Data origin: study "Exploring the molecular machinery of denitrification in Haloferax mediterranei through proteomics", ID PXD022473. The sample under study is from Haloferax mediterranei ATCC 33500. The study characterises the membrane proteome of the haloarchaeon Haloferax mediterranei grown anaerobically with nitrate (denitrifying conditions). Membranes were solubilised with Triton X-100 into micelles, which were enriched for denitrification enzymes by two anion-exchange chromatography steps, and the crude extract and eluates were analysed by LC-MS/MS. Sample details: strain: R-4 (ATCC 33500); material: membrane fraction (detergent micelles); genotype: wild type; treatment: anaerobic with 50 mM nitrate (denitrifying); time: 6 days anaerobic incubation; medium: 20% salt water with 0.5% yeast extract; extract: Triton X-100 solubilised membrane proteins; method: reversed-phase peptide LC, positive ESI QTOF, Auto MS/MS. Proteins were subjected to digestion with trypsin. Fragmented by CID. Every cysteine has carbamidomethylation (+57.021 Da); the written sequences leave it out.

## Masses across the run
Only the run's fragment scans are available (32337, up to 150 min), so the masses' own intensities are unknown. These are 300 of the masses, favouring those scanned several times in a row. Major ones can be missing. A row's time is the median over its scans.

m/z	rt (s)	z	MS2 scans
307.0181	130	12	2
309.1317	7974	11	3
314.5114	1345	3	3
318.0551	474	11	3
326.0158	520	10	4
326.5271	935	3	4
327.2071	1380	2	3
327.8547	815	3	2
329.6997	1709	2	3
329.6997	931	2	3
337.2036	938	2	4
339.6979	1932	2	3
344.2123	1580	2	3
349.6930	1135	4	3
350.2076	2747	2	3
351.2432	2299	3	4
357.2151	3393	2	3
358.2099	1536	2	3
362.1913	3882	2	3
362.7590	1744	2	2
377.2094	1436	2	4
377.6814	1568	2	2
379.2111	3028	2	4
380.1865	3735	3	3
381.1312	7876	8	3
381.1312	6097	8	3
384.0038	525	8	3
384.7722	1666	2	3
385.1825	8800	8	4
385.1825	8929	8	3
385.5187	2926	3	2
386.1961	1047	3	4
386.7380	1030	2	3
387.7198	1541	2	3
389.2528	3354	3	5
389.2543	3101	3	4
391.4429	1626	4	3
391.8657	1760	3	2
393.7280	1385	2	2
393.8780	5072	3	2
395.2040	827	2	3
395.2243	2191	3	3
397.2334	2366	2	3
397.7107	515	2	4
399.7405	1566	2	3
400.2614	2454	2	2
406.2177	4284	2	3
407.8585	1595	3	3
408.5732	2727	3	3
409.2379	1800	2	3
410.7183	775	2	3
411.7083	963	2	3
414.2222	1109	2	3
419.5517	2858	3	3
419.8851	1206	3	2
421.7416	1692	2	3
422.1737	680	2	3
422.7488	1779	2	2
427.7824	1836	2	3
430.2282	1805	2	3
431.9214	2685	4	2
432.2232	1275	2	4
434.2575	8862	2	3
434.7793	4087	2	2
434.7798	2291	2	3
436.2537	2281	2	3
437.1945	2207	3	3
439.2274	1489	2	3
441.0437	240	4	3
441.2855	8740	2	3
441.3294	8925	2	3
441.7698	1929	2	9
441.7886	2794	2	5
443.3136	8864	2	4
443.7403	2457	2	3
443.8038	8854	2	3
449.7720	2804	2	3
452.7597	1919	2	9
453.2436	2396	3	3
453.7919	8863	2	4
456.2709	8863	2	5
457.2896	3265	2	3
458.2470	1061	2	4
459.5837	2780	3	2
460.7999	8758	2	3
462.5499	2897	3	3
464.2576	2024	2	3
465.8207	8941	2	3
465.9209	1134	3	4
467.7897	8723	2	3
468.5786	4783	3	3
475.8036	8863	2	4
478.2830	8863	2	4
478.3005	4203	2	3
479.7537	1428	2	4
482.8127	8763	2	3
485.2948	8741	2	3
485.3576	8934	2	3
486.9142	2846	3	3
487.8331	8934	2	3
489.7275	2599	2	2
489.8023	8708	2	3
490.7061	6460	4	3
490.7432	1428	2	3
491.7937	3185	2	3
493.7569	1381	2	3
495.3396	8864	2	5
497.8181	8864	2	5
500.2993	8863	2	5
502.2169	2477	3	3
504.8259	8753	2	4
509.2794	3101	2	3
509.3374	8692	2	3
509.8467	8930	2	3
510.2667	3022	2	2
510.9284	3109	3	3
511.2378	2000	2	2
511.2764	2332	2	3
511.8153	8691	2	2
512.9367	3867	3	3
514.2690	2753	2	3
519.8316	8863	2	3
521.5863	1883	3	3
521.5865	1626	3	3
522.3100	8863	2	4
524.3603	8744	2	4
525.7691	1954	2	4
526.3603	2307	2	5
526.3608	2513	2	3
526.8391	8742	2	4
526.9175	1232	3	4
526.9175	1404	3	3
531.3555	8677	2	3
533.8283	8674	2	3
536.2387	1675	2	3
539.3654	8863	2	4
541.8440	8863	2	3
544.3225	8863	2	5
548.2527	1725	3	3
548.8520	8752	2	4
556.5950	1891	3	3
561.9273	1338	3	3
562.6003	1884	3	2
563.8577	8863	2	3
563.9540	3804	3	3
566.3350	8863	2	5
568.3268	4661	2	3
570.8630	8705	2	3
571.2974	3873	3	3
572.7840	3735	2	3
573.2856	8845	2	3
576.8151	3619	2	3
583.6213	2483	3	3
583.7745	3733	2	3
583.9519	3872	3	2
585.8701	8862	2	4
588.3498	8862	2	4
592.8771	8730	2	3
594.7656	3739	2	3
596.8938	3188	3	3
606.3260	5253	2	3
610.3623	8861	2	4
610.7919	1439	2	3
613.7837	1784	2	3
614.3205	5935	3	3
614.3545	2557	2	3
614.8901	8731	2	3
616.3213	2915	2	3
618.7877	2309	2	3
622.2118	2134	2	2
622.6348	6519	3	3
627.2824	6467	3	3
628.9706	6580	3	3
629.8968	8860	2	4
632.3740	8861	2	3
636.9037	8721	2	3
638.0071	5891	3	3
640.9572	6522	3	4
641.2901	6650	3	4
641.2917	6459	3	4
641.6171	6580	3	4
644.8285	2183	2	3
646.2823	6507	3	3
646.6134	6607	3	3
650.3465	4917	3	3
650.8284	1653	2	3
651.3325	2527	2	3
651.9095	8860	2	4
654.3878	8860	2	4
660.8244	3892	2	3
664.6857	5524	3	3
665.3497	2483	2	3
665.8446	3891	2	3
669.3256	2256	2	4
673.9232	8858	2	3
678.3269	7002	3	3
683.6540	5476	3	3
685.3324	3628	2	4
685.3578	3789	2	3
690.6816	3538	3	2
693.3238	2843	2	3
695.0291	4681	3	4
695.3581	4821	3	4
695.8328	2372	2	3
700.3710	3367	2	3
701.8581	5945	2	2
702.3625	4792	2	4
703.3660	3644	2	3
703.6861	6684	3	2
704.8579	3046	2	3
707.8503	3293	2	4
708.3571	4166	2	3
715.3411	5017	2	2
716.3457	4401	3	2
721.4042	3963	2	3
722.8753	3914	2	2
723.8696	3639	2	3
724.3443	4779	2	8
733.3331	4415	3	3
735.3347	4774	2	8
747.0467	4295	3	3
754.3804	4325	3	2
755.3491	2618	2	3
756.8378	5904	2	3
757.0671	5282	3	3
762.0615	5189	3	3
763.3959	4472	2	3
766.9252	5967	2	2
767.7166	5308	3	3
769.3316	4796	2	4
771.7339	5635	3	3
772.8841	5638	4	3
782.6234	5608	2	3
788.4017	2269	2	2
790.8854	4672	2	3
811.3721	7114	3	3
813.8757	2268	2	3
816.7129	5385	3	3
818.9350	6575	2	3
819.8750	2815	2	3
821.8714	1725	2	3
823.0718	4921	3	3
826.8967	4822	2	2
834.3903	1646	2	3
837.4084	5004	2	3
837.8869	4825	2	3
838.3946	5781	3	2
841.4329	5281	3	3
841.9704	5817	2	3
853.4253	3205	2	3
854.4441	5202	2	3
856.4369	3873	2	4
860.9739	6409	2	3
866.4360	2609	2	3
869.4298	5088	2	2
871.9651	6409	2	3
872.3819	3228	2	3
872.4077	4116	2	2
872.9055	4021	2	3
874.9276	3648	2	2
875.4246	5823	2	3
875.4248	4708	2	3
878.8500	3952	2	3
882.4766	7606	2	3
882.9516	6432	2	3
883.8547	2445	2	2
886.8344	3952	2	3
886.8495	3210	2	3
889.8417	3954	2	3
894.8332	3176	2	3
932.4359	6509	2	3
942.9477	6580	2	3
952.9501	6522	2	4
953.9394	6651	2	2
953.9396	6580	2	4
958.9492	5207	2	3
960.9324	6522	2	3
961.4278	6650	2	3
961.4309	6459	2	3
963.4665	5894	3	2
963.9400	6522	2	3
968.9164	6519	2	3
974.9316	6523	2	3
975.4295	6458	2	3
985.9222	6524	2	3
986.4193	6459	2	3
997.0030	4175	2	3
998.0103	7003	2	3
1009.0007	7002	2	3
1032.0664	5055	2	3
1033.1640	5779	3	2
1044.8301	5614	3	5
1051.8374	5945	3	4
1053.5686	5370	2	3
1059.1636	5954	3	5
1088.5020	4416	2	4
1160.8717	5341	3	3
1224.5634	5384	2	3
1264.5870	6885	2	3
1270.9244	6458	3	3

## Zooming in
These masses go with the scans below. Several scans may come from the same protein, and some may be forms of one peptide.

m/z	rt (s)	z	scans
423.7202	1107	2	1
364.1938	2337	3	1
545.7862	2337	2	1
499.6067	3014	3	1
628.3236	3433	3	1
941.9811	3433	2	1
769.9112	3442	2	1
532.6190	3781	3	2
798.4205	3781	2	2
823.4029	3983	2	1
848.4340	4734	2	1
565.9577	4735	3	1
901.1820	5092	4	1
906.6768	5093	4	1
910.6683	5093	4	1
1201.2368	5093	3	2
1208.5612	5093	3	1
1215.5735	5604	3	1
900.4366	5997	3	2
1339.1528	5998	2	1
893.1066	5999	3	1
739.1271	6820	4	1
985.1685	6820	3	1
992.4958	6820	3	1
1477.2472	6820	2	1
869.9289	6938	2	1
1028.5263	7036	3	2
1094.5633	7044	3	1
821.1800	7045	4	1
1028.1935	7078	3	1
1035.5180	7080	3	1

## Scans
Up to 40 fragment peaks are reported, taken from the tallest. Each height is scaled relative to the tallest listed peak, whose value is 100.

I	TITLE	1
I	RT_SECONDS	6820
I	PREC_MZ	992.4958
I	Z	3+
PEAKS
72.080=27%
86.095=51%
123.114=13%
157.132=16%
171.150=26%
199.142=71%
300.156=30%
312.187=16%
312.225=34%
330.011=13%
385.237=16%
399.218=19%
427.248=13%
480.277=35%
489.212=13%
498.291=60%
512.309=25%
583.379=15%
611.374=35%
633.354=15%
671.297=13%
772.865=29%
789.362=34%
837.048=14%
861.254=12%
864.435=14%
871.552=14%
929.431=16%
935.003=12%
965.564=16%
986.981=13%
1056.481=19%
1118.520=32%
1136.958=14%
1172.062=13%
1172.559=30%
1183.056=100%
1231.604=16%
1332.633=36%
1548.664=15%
Proposed sequence: VVIADLPGVADDELDVTLDADESALELR and a sodium ion in place of a proton (+21.982 Da), position not fixed by the fragments (40%)
Peaks accounted for:
ion	m/z
y10	1118.520
y11	1231.604
y19++	1056.481
y22++	1183.056
y25++	1332.633
b2	199.142
b3	312.225
b5	498.291
b6	611.374
y4-H2O	512.309
b5-H2O	480.277
a2	171.150
a6	583.379
internal IAD	300.156
imm. V	72.080
imm. L/I	86.095

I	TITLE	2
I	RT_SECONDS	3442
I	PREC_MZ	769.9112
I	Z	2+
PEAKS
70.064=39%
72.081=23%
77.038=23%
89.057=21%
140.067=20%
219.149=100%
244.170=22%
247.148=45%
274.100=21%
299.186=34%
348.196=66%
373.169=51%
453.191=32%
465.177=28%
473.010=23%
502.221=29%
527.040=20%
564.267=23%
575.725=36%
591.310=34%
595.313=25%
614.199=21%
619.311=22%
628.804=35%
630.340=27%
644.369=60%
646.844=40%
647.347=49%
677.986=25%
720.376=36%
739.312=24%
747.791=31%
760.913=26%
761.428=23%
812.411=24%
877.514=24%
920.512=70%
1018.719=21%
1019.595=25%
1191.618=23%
Proposed sequence: VFTDGVYITQKPK[Carbamyl] (65%) or VFTDGVYITQK[Carbamyl]PK (20%)
Too few site-determining ions to place the modification firmly.
Peaks accounted for under the best match:
ion	m/z
y5	644.369
y7	920.512
y8	1019.595
y10	1191.618
y11++	646.844
y12++	720.376
b2	247.148
b3	348.196
b6	619.311
b5-H2O	502.221
a2	219.149
a6	591.310
parent-H2O++	760.913
internal TDGV	373.169
imm. P	70.064
imm. V	72.081
y11++ iso1	647.347

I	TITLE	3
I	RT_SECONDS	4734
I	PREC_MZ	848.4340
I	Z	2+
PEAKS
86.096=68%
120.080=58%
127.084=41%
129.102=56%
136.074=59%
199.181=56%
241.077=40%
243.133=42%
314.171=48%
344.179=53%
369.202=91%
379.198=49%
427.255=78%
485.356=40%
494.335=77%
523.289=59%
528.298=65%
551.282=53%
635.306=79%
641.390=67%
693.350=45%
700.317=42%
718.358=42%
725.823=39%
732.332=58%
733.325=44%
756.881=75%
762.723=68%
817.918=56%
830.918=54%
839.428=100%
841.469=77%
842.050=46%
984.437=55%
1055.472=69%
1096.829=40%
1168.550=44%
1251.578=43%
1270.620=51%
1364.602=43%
Proposed sequence: AILETLAEIEEDGHR (90%)
Peaks accounted for:
ion	m/z
y3	369.202
y8	984.437
y9	1055.472
y10	1168.550
y11++	635.306
b4	427.255
b5	528.298
b6	641.390
b8	841.469
y11-H2O	1251.578
parent-H2O++	839.428
internal LAE	314.171
internal LET	344.179
imm. L/I	86.096

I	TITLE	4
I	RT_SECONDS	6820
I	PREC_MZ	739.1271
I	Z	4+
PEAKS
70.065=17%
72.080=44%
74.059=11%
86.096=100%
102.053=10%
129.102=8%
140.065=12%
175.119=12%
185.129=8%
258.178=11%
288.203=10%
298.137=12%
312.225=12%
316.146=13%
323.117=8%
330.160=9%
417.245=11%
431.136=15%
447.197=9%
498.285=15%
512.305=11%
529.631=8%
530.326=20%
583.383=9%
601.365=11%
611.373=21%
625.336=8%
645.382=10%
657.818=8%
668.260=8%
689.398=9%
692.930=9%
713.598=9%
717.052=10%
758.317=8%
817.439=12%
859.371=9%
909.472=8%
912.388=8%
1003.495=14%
Proposed sequence: VVIADLPGVADDELDVTLDADESALELR (90%)
Peaks accounted for:
ion	m/z
y1	175.119
y2	288.203
y3	417.245
y4	530.326
y5	601.365
y7	817.439
y9	1003.495
b3	312.225
b5	498.285
b6	611.373
y12-H2O++	657.818
internal IA	185.129
internal DVT-H2O	298.137
internal DVT	316.146
internal ADDE	431.136
imm. P	70.065
imm. V	72.080
imm. T	74.059
imm. L/I	86.096
imm. E	102.053

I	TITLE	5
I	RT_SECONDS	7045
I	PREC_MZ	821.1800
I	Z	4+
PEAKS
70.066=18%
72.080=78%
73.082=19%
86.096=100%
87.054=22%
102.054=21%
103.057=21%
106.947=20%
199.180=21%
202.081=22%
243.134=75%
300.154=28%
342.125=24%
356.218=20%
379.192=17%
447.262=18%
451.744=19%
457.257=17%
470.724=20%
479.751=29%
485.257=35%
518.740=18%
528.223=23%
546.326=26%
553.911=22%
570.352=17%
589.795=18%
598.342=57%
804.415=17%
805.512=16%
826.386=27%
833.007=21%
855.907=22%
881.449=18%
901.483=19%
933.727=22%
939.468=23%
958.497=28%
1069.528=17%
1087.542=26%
Proposed sequence: IEIEIPDEVSAEVSNLELTIEGPNGSVTK[Carbamyl]R (40%)
Peaks accounted for:
ion	m/z
y3	447.262
y4	546.326
y7	804.415
y8	901.483
y9	958.497
y9++	479.751
y10	1087.542
b2	243.134
b3	356.218
b4	485.257
b5	598.342
b8	939.468
y10-H2O	1069.528
internal SN	202.081
internal AEV	300.154
internal PDE	342.125
internal PDEVS	528.223
imm. P	70.066
imm. V	72.080
imm. L/I	86.096
imm. N	87.054
imm. E	102.054

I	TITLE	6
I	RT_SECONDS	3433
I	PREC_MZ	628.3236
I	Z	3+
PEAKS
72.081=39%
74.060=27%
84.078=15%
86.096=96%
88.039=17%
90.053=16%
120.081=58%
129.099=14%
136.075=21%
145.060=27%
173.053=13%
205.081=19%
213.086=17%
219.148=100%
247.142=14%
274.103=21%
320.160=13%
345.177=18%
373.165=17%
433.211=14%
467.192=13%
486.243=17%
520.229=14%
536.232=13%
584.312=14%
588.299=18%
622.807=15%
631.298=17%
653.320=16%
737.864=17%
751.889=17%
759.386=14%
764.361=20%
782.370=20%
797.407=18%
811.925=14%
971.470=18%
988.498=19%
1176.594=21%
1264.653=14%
Proposed sequence: VFTDGVYITQKPK[Carbamyl]TGDA (20%) or VFTDGVYITQK[Carbamyl]PKTGDA (15%)
Too few site-determining ions to place the modification firmly.
Peaks accounted for under the best match:
ion	m/z
y1	90.053
y2	205.081
y6	631.298
y7	759.386
y9	988.498
y11	1264.653
b2	247.142
b5	520.229
b7	782.370
y9-NH3	971.470
y9-NH3++	486.243
b7-H2O	764.361
b13-H2O++	751.889
a2	219.148
internal DG-CO	145.060
internal DG	173.053
internal TDG	274.103
internal GVY	320.160
imm. V	72.081
imm. T	74.060
imm. L/I	86.096
imm. D	88.039
imm. F	120.081
imm. Y	136.075

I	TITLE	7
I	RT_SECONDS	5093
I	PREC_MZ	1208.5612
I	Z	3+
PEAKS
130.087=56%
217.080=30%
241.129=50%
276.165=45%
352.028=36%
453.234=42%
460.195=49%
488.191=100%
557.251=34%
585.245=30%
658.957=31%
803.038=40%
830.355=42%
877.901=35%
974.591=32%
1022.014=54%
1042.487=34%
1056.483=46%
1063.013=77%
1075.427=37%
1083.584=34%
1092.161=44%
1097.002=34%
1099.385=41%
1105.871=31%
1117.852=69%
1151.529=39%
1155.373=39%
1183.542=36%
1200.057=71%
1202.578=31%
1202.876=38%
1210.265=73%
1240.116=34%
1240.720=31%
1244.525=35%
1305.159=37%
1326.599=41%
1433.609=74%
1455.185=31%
Proposed sequence: GDTDVQVDGEEVTLTGPDKEDVGQTAADIEQLTR, carrying a sodium ion in place of a proton (+21.982 Da) at an undetermined site (35%)
Peaks accounted for:
ion	m/z
y2	276.165
y23++	1240.116
y27++	1455.185
b5	488.191
b8	830.355
b12	1244.525
parent-H2O+++	1202.578
parent-NH3+++	1202.876

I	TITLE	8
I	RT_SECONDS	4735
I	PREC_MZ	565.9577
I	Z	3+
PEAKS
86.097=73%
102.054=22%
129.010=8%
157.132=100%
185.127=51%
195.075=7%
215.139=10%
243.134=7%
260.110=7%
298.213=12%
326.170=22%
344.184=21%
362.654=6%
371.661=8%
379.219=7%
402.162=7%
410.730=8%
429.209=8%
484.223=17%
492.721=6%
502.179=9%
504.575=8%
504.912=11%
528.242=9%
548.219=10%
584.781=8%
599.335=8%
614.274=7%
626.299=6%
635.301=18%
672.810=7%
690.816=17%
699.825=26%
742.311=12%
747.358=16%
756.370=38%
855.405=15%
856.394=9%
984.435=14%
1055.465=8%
Same neutral mass as scan 3, in a different charge state and at about the same time. The peaks in common include scan 3's y8, y9 and y11++.
Proposed sequence: AILETLAEIEEDGHR (99%)
Peaks accounted for:
ion	m/z
y4	484.223
y6	742.311
y6++	371.661
y7	855.405
y8	984.435
y8++	492.721
y9	1055.465
y9++	528.242
y10++	584.781
y11++	635.301
y12++	699.825
y13++	756.370
b2	185.127
b3	298.213
y6-H2O++	362.654
y11-H2O++	626.299
y12-H2O++	690.816
y13-H2O++	747.358
a2	157.132
internal TL	215.139
internal LE	243.134
imm. L/I	86.097
imm. E	102.054

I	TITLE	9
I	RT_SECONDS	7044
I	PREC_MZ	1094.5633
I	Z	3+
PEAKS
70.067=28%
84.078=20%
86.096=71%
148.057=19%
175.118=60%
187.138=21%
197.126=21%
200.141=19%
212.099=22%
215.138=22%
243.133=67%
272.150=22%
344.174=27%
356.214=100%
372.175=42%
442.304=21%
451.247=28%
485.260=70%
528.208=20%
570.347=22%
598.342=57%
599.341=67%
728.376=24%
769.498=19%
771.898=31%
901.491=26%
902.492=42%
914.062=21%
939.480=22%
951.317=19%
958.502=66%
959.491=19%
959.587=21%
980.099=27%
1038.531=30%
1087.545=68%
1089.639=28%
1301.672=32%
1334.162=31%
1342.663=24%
Proposed sequence: not identified

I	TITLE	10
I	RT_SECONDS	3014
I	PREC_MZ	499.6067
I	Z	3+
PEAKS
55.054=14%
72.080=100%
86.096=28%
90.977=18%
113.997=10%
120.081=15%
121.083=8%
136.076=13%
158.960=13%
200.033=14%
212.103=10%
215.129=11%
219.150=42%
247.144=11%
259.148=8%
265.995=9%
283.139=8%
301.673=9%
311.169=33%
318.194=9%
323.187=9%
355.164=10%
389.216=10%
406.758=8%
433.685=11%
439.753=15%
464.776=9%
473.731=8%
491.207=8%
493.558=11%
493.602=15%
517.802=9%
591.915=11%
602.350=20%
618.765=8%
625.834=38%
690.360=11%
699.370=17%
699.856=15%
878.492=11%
Proposed sequence: VFTDGVYITQ[Deamidated]KPK (40%)
Peaks accounted for:
ion	m/z
y5	602.350
y7	878.492
y7++	439.753
y9++	517.802
y11++	625.834
y12++	699.370
b2	247.144
y12-H2O++	690.360
a2	219.150
parent-H2O+++	493.602
imm. V	72.080
imm. L/I	86.096
imm. F	120.081
imm. Y	136.076

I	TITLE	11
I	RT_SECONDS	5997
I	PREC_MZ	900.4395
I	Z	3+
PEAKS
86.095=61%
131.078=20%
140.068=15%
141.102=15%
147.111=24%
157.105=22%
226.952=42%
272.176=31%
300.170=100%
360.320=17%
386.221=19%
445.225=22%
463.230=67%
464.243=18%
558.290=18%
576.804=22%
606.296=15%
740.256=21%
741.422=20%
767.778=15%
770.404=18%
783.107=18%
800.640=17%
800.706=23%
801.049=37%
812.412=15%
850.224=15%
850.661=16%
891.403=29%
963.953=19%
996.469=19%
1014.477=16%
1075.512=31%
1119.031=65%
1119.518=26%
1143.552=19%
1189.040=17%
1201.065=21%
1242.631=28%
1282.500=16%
Proposed sequence: LWYPNVSVSAEDGAIAIESDVENAK + a sodium ion in place of a proton (+21.982 Da) (site open) (40%)
Peaks accounted for:
ion	m/z
y1	147.111
y8	891.403
y10	1075.512
y19++	963.953
y22++	1119.031
y23+++	800.706
b2	300.170
b3	463.230
y12-NH3	1242.631
b3-H2O	445.225
a2	272.176
imm. L/I	86.095

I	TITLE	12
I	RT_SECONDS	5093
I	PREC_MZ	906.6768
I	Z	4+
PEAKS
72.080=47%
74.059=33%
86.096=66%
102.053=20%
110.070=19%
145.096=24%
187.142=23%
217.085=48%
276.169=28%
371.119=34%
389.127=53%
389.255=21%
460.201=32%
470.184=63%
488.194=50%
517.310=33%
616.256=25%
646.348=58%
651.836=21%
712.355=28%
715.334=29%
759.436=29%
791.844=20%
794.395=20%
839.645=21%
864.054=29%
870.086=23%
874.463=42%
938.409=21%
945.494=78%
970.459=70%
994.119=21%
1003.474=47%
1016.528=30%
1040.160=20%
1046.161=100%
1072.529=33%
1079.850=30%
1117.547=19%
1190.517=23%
Proposed sequence: GDTDVQVDGEEVTLTGPDKEDVGQTAADIEQLTR plus a sodium ion in place of a proton (+21.982 Da), site not determined (40%)
Peaks accounted for:
ion	m/z
y2	276.169
y3	389.255
y4	517.310
y5	646.348
y6	759.436
y7	874.463
y8	945.494
y9	1016.528
y12++	651.836
y20++	1072.529
y27+++	970.459
y28+++	1003.474
y29+++	1046.161
y31+++	1117.547
b4	389.127
b5	488.194
b6	616.256
b7	715.334
b4-H2O	371.119
b5-H2O	470.184
a5	460.201
imm. V	72.080
imm. T	74.059
imm. L/I	86.096

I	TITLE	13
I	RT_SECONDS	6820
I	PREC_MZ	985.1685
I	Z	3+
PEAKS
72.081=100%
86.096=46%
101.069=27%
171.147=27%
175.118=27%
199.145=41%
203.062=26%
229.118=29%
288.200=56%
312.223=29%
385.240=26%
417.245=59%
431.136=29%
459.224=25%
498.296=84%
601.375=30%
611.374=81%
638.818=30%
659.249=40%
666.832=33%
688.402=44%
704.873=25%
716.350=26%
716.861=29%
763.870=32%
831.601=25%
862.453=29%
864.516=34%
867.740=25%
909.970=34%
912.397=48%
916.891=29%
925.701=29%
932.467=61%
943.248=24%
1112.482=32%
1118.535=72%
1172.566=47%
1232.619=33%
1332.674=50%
Same neutral mass as scan 4, at another charge and at about the same time. Shared peaks include that scan's b3, b5, b6, y1, y2, y3 and y5.
Proposed sequence: VVIADLPGVADDELDVTLDADESALELR (90%)
Peaks accounted for:
ion	m/z
y1	175.118
y2	288.200
y3	417.245
y5	601.375
y6	688.402
y8	932.467
y10	1118.535
y12	1332.674
y12++	666.832
b2	199.145
b3	312.223
b5	498.296
b6	611.374
b9	864.516
a2	171.147
internal DL	229.118
imm. V	72.081
imm. L/I	86.096

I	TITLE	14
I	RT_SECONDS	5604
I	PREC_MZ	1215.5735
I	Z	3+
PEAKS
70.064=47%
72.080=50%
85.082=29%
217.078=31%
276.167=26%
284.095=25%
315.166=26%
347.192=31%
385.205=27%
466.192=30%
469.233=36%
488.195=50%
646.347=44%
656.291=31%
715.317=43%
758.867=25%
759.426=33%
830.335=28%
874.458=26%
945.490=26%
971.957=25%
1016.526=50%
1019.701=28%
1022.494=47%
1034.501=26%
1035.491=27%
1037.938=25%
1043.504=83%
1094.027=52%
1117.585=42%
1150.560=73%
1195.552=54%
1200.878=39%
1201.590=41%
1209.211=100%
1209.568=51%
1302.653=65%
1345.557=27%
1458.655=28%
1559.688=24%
Proposed sequence: GDTDVQVDGEEVTLTGPDK[Carbamyl]EDVGQTAADIEQLTR (30%)
Peaks accounted for:
ion	m/z
y2	276.167
y5	646.347
y6	759.426
y7	874.458
y8	945.490
y9	1016.526
y10	1117.585
y12	1302.653
y14++	758.867
y19++	1043.504
y20++	1094.027
y21++	1150.560
b5	488.195
b7	715.317
b8	830.335
b13	1345.557
b14	1458.655
b15	1559.688
y5-NH3++	315.166
y19-H2O++	1034.501
parent-H2O+++	1209.568
internal DT	217.078
imm. P	70.064
imm. V	72.080

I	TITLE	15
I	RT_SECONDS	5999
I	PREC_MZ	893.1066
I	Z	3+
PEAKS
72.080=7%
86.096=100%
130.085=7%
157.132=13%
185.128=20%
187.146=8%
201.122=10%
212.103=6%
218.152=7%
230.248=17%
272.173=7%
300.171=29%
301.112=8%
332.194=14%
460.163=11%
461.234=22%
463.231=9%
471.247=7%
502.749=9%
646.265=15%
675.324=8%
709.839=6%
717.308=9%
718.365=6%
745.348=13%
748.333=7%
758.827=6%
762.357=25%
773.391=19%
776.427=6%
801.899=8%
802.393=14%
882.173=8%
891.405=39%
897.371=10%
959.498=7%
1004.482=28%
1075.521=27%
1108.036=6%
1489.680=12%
Proposed sequence: LWYPNVSVSAEDGAIAIESDVENAK (99%)
Peaks accounted for:
ion	m/z
y2	218.152
y3	332.194
y4	461.234
y6	675.324
y7	762.357
y8	891.405
y9	1004.482
y9++	502.749
y10	1075.521
y22++	1108.036
b2	300.171
b3	463.231
b6	773.391
b8	959.498
b14	1489.680
y1-NH3	130.085
y2-NH3	201.122
y7-NH3	745.348
a2	272.173
internal AI-CO	157.132
internal AI	185.128
internal PN	212.103
imm. V	72.080
imm. L/I	86.096

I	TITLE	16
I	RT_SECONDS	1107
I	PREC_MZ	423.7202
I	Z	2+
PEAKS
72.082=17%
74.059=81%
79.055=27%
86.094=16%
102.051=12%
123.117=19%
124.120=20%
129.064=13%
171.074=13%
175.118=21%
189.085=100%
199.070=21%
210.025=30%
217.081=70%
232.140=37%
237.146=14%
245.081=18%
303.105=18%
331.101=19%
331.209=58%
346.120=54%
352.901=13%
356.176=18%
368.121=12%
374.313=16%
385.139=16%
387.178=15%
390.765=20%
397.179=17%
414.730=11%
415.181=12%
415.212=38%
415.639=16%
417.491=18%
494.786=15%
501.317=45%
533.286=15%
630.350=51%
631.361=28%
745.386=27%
Proposed sequence: TDEGIVGR (99%)
Peaks accounted for:
ion	m/z
y1	175.118
y2	232.140
y3	331.209
y5	501.317
y6	630.350
y7	745.386
b2	217.081
b3	346.120
b2-H2O	199.070
b4-H2O	385.139
a1	74.059
a2	189.085
parent-NH3++	415.212
internal DEGI	415.181
imm. V	72.082
imm. L/I	86.094

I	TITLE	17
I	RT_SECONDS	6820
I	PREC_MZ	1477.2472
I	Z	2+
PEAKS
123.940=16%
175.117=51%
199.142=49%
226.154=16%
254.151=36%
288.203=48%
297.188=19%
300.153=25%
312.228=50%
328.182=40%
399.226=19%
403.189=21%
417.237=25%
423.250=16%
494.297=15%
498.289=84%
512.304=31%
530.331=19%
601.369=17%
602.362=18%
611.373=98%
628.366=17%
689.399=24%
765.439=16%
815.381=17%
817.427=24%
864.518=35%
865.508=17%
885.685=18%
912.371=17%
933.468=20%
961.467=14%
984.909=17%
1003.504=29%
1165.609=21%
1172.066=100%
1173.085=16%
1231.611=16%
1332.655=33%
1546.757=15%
Same neutral mass as scan 4, in a different charge state and at about the same time. The peaks in common include scan 4's b5, b6, y1, y2, y4, y5, y7 and y9.
Proposed sequence: VVIADLPGVADDELDVTLDADESALELR (99%)
Peaks accounted for:
ion	m/z
y1	175.117
y2	288.203
y4	530.331
y5	601.369
y7	817.427
y9	1003.504
y11	1231.611
y12	1332.655
y14	1546.757
y22++	1172.066
b2	199.142
b3	312.228
b5	498.289
b6	611.373
b8	765.439
b9	864.518
b12	1165.609
internal PGV	254.151
internal IAD	300.153
internal VIAD	399.226

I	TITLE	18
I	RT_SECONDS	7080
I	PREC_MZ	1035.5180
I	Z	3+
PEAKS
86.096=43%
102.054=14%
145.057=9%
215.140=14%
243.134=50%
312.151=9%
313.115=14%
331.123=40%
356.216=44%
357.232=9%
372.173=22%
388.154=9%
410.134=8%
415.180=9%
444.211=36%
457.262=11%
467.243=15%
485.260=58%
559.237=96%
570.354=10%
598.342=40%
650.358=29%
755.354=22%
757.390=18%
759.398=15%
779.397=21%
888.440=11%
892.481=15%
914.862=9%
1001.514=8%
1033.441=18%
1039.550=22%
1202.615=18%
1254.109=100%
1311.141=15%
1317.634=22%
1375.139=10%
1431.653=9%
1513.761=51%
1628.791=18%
Proposed sequence: IEIEIPDEVSAEVSNLELTIEGPNGSVTK with a sodium ion in place of a proton (+21.982 Da); the site is not settled (40%)
Peaks accounted for:
ion	m/z
y8	759.398
y9	888.440
y24++	1254.109
b2	243.134
b3	356.216
b4	485.260
b5	598.342
a2	215.140
a4	457.262
internal EIE	372.173
internal SNLE	444.211
imm. L/I	86.096
imm. E	102.054

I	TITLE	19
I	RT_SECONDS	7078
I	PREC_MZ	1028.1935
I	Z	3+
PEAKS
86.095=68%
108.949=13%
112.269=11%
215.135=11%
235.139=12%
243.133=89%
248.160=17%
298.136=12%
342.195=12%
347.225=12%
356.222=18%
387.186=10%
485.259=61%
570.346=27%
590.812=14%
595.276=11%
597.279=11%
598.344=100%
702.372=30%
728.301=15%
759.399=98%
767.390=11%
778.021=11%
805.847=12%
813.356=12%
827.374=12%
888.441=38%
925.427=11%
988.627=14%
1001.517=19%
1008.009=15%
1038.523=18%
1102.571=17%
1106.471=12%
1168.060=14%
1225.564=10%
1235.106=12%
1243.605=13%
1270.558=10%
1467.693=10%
Proposed sequence: IEIEIPDEVSAEVSNLELTIEGPNGSVTK (90%)
Peaks accounted for:
ion	m/z
y2	248.160
y3	347.225
y7	702.372
y8	759.399
y9	888.441
y10	1001.517
y11	1102.571
b2	243.133
b3	356.222
b4	485.259
b5	598.344
b9	1038.523
a2	215.135
a5	570.346
internal EVSA	387.186
imm. L/I	86.095

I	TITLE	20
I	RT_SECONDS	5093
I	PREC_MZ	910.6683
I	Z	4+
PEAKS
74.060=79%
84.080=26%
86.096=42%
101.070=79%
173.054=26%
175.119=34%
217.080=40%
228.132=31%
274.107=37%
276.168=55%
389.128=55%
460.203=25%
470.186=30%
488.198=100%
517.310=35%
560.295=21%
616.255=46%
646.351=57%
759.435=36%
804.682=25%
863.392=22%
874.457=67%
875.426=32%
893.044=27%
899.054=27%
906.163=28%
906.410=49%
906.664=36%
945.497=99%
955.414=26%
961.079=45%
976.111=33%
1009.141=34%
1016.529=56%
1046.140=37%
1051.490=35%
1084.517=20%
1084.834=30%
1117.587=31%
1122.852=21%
Proposed sequence: GDTDVQVDGEEVTLTGPDKEDVGQTAADIEQLTR plus a calcium ion in place of two protons (+37.947 Da), site not determined (40%)
Peaks accounted for:
ion	m/z
y1	175.119
y2	276.168
y4	517.310
y5	646.351
y6	759.435
y7	874.457
y8	945.497
y9	1016.529
y10	1117.587
y29+++	1051.490
y30+++	1084.517
y31+++	1122.852
b2	173.054
b3	274.107
b4	389.128
b5	488.198
b6	616.255
b5-H2O	470.186
a5	460.203
parent-H2O++++	906.163
parent-NH3++++	906.410
internal DT	217.080
internal VQ	228.132
imm. T	74.060
imm. K-NH3	84.080
imm. L/I	86.096
imm. Q	101.070
parent-NH3++++ iso1	906.664

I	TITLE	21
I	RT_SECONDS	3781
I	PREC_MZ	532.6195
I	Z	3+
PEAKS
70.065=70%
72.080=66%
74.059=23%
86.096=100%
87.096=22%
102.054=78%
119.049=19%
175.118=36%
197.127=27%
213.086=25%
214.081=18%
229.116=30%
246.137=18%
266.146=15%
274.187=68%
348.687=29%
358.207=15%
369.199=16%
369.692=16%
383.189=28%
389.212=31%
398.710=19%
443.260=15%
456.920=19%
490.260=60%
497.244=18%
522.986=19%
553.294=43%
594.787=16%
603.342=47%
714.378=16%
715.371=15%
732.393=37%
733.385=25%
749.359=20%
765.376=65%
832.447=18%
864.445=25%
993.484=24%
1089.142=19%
Proposed sequence: VPLDQPDVEITDVR (90%)
Peaks accounted for:
ion	m/z
y1	175.118
y2	274.187
y3	389.212
y4	490.260
y5	603.342
y6	732.393
b2	197.127
b5	553.294
b7	765.376
b8	864.445
b9	993.484
y6-H2O	714.378
y6-NH3	715.371
internal PD	213.086
internal LD	229.116
imm. P	70.065
imm. V	72.080
imm. T	74.059
imm. L/I	86.096
imm. E	102.054

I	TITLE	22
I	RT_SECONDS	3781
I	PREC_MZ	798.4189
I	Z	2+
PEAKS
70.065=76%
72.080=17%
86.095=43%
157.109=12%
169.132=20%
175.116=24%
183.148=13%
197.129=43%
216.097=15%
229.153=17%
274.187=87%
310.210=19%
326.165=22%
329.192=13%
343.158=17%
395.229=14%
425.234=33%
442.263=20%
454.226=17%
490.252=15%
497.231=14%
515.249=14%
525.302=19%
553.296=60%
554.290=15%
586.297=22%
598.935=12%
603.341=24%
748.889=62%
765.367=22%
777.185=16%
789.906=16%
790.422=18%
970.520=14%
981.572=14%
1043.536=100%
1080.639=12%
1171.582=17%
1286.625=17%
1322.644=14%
The same neutral mass as scan 21, in a different charge state and at about the same time. The peaks in common include that scan's b2, b5, b7, y1, y2, y4 and y5.
Proposed sequence: VPLDQPDVEITDVR (99%)
Peaks accounted for:
ion	m/z
y1	175.116
y2	274.187
y4	490.252
y5	603.341
y9	1043.536
y10	1171.582
y10++	586.297
y11	1286.625
y13++	748.889
b2	197.129
b3	310.210
b4	425.234
b5	553.296
b7	765.367
b12	1322.644
a2	169.132
a5	525.302
parent-NH3++	789.906
internal PLDQ	454.226
imm. P	70.065
imm. V	72.080
imm. L/I	86.095

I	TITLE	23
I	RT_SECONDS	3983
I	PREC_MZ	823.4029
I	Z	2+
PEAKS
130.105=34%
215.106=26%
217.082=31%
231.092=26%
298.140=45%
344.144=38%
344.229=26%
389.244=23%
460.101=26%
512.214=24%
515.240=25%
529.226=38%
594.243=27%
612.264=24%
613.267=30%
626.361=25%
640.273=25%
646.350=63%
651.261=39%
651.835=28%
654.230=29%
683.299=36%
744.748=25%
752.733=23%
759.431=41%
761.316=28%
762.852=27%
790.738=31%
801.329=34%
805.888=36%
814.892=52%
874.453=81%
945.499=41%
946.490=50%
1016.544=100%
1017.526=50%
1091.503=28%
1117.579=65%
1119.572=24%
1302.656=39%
Proposed sequence: EDVGQTAADIEQLTR (99%)
Peaks accounted for:
ion	m/z
y3	389.244
y5	646.350
y6	759.431
y7	874.453
y8	945.499
y9	1016.544
y10	1117.579
y12	1302.656
y12++	651.835
b3	344.144
b5	529.226
b6-H2O	612.264
b7-H2O	683.299
a2	217.082
parent-NH3++	814.892

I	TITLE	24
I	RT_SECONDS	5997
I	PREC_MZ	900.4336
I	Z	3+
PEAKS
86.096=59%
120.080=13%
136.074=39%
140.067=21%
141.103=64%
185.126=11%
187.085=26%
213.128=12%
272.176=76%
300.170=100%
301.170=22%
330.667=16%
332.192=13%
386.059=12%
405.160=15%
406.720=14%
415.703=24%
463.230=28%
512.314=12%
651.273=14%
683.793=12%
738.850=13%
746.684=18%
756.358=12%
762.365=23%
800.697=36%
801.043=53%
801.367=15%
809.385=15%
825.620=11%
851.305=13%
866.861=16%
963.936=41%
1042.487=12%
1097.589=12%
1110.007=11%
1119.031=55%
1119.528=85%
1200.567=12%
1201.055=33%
Proposed sequence: LWYPNVSVSAEDGAIAIESDVENAK plus a sodium ion in place of a proton (+21.982 Da), site not determined (40%)
Peaks accounted for:
ion	m/z
y3	332.192
y7	762.365
y19++	963.936
y22++	1119.031
y23++	1200.567
b2	300.170
b3	463.230
y22-H2O++	1110.007
b6-NH3	756.358
a2	272.176
imm. L/I	86.096
imm. Y	136.074
y22++ iso1	1119.528

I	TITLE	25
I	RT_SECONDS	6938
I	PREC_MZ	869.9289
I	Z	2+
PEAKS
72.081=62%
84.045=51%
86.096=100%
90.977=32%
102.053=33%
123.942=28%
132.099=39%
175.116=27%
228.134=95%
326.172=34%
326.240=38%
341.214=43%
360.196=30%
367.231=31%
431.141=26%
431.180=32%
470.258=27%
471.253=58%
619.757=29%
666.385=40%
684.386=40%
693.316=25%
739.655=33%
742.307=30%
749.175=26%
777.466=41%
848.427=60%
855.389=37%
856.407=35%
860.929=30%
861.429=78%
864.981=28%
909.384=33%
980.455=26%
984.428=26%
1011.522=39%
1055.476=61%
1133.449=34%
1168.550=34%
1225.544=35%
Compared with scan 3, this peptide measures about 42.99 Da heavier. The peaks in common include scan 3's y8, y9 and y10. Shifted by that mass: scan 3's b6 to 684.386.
Proposed sequence: [Carbamyl]-AILETLAEIEEDGHR (80%)
Peaks accounted for:
ion	m/z
y1	175.116
y6	742.307
y7	855.389
y8	984.428
y9	1055.476
y10	1168.550
b2	228.134
b3	341.214
b4	470.258
b6	684.386
b6-H2O	666.385
parent-H2O++	860.929
internal EEDG	431.141
imm. E-H2O	84.045
imm. L/I	86.096
imm. E	102.053

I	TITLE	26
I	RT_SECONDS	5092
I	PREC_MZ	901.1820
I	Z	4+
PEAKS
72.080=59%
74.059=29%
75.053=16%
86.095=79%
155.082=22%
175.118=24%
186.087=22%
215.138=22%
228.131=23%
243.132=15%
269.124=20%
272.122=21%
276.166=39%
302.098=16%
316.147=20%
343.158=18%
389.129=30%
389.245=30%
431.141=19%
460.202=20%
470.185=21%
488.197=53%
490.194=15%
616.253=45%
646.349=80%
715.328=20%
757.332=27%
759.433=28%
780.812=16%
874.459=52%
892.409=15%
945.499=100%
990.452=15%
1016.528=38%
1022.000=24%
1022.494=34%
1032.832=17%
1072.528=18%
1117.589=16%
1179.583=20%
Against scan 23, the neutral mass is about 1955.91 Da heavier. Recurring here: that scan's y3, y5, y6, y7, y8, y9 and y10.
Proposed sequence: GDTDVQVDGEEVTLTGPDKEDVGQTAADIEQLTR (90%)
Peaks accounted for:
ion	m/z
y1	175.118
y2	276.166
y3	389.245
y5	646.349
y6	759.433
y7	874.459
y8	945.499
y9	1016.528
y10	1117.589
y19++	1022.000
y20++	1072.528
y22++	1179.583
b4	389.129
b5	488.197
b6	616.253
b7	715.328
b5-H2O	470.185
a5	460.202
internal GP	155.082
internal GQ	186.087
internal TL	215.138
internal IE	243.132
internal VDG	272.122
internal DGE	302.098
internal TDV	316.147
internal DVQ	343.158
internal DGEE	431.141
imm. V	72.080
imm. T	74.059
imm. L/I	86.095
y19++ iso1	1022.494

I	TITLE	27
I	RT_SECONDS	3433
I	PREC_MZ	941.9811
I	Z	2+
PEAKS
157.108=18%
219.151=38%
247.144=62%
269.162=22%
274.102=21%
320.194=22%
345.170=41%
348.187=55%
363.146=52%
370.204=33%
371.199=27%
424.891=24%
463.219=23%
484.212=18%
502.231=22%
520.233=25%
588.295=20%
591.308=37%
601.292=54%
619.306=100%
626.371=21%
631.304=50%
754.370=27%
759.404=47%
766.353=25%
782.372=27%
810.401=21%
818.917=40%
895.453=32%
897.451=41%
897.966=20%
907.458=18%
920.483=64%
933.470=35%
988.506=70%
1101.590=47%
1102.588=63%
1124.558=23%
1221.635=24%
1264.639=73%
Proposed sequence: VFTDGVYITQKPK[Carbamyl]TGDA (75%) or VFTDGVYITQK[Carbamyl]PKTGDA (10%)
Too few site-determining ions to place the modification firmly.
Peaks accounted for under the best match:
ion	m/z
y4	363.146
y6	631.304
y7	759.404
y9	988.506
y10	1101.590
y11	1264.639
y15++	818.917
b2	247.144
b3	348.187
b4	463.219
b5	520.233
b6	619.306
b7	782.372
b8	895.453
b10	1124.558
b16++	897.451
y15-NH3++	810.401
b5-H2O	502.231
b6-H2O	601.292
a2	219.151
a3	320.194
a7	754.370
parent-NH3++	933.470
internal PK[Carbamyl]	269.162
internal TDG	274.102
y10 iso1	1102.588

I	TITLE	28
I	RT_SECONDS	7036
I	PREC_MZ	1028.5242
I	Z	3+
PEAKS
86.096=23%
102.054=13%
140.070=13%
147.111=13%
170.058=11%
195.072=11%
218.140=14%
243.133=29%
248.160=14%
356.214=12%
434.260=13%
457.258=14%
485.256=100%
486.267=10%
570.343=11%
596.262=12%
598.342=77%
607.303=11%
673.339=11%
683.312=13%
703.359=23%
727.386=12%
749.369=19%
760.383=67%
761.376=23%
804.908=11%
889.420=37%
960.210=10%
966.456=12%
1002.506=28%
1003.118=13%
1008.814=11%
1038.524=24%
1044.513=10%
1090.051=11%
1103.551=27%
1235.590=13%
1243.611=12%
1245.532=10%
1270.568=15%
Compared with scan 19, the neutral mass is about 0.99 Da heavier. Shared peaks include scan 19's b2, b3, b4, b5, b9 and y2. Shifted by that mass: scan 19's y7 to 703.359, y8 to 760.383, y9 to 889.420, y10 to 1002.506, y11 to 1103.551.
Proposed sequence: IEIEIPDEVSAEVSNLELTIEGPN[Deamidated]GSVTK (90%)
Peaks accounted for:
ion	m/z
y1	147.111
y2	248.160
y4	434.260
y7	703.359
y8	760.383
y9	889.420
y10	1002.506
y11	1103.551
y13++	673.339
y24++	1243.611
b2	243.133
b3	356.214
b4	485.256
b5	598.342
b9	1038.524
a5	570.343
imm. L/I	86.096
imm. E	102.054

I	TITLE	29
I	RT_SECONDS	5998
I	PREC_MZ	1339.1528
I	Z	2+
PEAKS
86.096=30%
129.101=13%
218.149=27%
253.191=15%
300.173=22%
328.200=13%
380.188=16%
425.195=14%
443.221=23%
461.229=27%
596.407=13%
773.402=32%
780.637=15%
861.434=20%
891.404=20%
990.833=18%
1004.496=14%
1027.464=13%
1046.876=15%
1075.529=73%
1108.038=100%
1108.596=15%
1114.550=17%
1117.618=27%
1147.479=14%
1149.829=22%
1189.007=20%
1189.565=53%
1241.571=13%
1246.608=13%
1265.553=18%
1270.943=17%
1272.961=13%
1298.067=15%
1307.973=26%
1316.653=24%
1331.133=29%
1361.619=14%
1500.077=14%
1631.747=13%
Same neutral mass as scan 15, at another charge and at about the same time. The peaks in common include that scan's b2, b6, y2, y4, y8, y9, y10 and y22++.
Proposed sequence: LWYPNVSVSAEDGAIAIESDVENAK (90%)
Peaks accounted for:
ion	m/z
y2	218.149
y4	461.229
y8	891.404
y9	1004.496
y10	1075.529
y13	1316.653
y16	1631.747
y22++	1108.038
y23++	1189.565
b2	300.173
b6	773.402
b11	1246.608
b12	1361.619
y1-H2O	129.101
y4-H2O	443.221
imm. L/I	86.096

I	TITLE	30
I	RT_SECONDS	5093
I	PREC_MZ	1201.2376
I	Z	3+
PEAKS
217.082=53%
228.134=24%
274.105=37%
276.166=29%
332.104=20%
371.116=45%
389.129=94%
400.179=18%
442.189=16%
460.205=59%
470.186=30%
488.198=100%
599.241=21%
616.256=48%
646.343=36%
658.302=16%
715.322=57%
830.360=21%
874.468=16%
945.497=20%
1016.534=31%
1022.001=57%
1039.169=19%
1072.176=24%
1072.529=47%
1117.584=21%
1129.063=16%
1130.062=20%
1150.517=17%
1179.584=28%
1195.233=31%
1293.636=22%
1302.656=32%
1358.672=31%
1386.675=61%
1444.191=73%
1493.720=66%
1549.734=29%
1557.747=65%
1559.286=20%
Same neutral mass as scan 26, in a different charge state and at about the same time. Recurring here: scan 26's y5, y7, y8, y9, y10, y19++, y20++ and y22++.
Proposed sequence: GDTDVQVDGEEVTLTGPDKEDVGQTAADIEQLTR (99%)
Peaks accounted for:
ion	m/z
y2	276.166
y5	646.343
y7	874.468
y8	945.497
y9	1016.534
y10	1117.584
y12	1302.656
y19++	1022.001
y20++	1072.529
y21++	1129.063
y22++	1179.584
y24++	1293.636
y26++	1386.675
y27++	1444.191
y28++	1493.720
y29++	1557.747
b3	274.105
b4	389.129
b5	488.198
b6	616.256
b7	715.322
b8	830.360
b22++	1150.517
b4-H2O	371.116
b5-H2O	470.186
a5	460.205
parent-H2O+++	1195.233
internal DT	217.082
internal VQ	228.134
internal QVDG	400.179

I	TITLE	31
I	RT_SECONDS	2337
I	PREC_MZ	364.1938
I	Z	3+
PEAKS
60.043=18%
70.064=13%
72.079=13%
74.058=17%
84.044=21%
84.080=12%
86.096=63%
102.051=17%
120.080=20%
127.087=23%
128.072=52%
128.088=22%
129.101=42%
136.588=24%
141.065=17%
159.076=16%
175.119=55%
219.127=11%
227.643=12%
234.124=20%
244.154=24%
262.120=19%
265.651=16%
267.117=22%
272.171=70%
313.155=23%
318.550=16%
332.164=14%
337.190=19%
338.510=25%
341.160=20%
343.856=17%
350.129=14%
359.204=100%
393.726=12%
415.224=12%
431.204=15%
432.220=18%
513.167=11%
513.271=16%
Proposed sequence: NFLGEK[Carbamyl]SPR (75%) or [Carbamyl]-NFLGEKSPR (15%)
Too few site-determining ions to place the modification firmly.
Peaks accounted for under the best match:
ion	m/z
y1	175.119
y2	272.171
y2++	136.588
y3	359.204
y4++	265.651
y7++	415.224
b2	262.120
b4	432.220
y4-NH3	513.271
a2	234.124
imm. S	60.043
imm. P	70.064
imm. E-H2O	84.044
imm. L/I	86.096
imm. F	120.080

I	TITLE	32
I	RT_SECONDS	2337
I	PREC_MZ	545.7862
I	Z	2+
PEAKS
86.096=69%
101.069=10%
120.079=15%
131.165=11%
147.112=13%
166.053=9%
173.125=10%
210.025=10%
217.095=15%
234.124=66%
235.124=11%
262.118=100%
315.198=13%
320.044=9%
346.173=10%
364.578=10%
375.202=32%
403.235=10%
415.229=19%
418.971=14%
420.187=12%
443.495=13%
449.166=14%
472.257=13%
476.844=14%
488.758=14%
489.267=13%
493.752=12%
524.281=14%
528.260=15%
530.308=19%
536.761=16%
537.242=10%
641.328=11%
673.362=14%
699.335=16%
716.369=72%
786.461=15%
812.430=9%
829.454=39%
Proposed sequence: NFLGEK[Carbamyl]SPR (50%)
Peaks accounted for:
ion	m/z
y4	530.308
y6	716.369
y7	829.454
y7++	415.229
y8++	488.758
b2	262.118
b3	375.202
y5-H2O	641.328
y6-NH3	699.335
y7-NH3	812.430
a2	234.124
imm. L/I	86.096
imm. F	120.079

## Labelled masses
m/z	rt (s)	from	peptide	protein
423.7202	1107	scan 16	TDEGIVGR	gvpH
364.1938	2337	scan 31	NFLGEK[Carbamyl]SPR (site uncertain)	rplF
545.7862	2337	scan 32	NFLGEK[Carbamyl]SPR (uncertain)	rplF, if the peptide is right
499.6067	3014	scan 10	VFTDGVYITQ[Deamidated]KPK (only a guess)	rplF, if the peptide is right
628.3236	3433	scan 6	VFTDGVYITQKPK[Carbamyl]TGDA (only a guess)	rplF, if the peptide is right
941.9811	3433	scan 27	VFTDGVYITQKPK[Carbamyl]TGDA (site uncertain)	rplF
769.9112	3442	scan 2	VFTDGVYITQKPK[Carbamyl] (site uncertain)	rplF
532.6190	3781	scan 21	VPLDQPDVEITDVR	gvpH
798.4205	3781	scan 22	VPLDQPDVEITDVR	gvpH
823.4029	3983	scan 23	EDVGQTAADIEQLTR	rplF
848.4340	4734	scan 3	AILETLAEIEEDGHR	gvpH
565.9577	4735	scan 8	AILETLAEIEEDGHR	gvpH
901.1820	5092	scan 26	GDTDVQVDGEEVTLTGPDKEDVGQTAADIEQLTR	rplF
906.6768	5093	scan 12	GDTDVQVDGEEVTLTGPDKEDVGQTAADIEQLTR plus a sodium ion in place of a proton (+21.982 Da), site not determined (only a guess)	rplF, if the peptide is right
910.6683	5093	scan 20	GDTDVQVDGEEVTLTGPDKEDVGQTAADIEQLTR with a calcium ion in place of two protons (+37.947 Da); the site is not settled (only a guess)	rplF, if the peptide is right
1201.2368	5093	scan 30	GDTDVQVDGEEVTLTGPDKEDVGQTAADIEQLTR	rplF
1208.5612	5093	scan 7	GDTDVQVDGEEVTLTGPDKEDVGQTAADIEQLTR with a sodium ion in place of a proton (+21.982 Da) (unlocalised) (only a guess)	rplF, if the peptide is right
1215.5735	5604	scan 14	GDTDVQVDGEEVTLTGPDK[Carbamyl]EDVGQTAADIEQLTR (only a guess)	rplF, if the peptide is right
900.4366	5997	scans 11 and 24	LWYPNVSVSAEDGAIAIESDVENAK with a sodium ion in place of a proton (+21.982 Da); the site is not settled (only a guess)	rplF, if the peptide is right
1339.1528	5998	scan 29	LWYPNVSVSAEDGAIAIESDVENAK	rplF
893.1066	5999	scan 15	LWYPNVSVSAEDGAIAIESDVENAK	rplF
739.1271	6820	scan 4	VVIADLPGVADDELDVTLDADESALELR	gvpH
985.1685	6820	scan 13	VVIADLPGVADDELDVTLDADESALELR	gvpH
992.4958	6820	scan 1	VVIADLPGVADDELDVTLDADESALELR plus a sodium ion in place of a proton (+21.982 Da), site not determined (only a guess)	gvpH, if the peptide is right
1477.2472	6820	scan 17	VVIADLPGVADDELDVTLDADESALELR	gvpH
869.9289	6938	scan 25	[Carbamyl]-AILETLAEIEEDGHR (uncertain)	gvpH, if the peptide is right
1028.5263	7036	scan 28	IEIEIPDEVSAEVSNLELTIEGPN[Deamidated]GSVTK	rplF
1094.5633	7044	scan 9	no label	-
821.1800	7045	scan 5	IEIEIPDEVSAEVSNLELTIEGPNGSVTK[Carbamyl]R (only a guess)	rplF, if the peptide is right
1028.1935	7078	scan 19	IEIEIPDEVSAEVSNLELTIEGPNGSVTK	rplF
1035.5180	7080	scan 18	IEIEIPDEVSAEVSNLELTIEGPNGSVTK + a sodium ion in place of a proton (+21.982 Da) (site open) (only a guess)	rplF, if the peptide is right

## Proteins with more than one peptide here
- Scans 2, 15, 19, 23, 26, 27, 28, 29, 30 and 31: 7 peptides of Large ribosomal subunit protein uL6 (rplF, I3R7P3). These scans cover residues 4-32, 34-58, 107-115, 121-154 and 162-178 of its 178 residues. Scans 5, 6, 7, 10, 11, 12, 14, 18, 20, 24 and 32 may belong here too.
- Scans 3, 4, 8, 13, 16, 17, 21 and 22: 4 peptides of Gas vesicle protein H (gvpH, Q02233). These scans cover residues 62-76 and 145-194 of its 216 residues. Scans 1 and 25 may belong here too.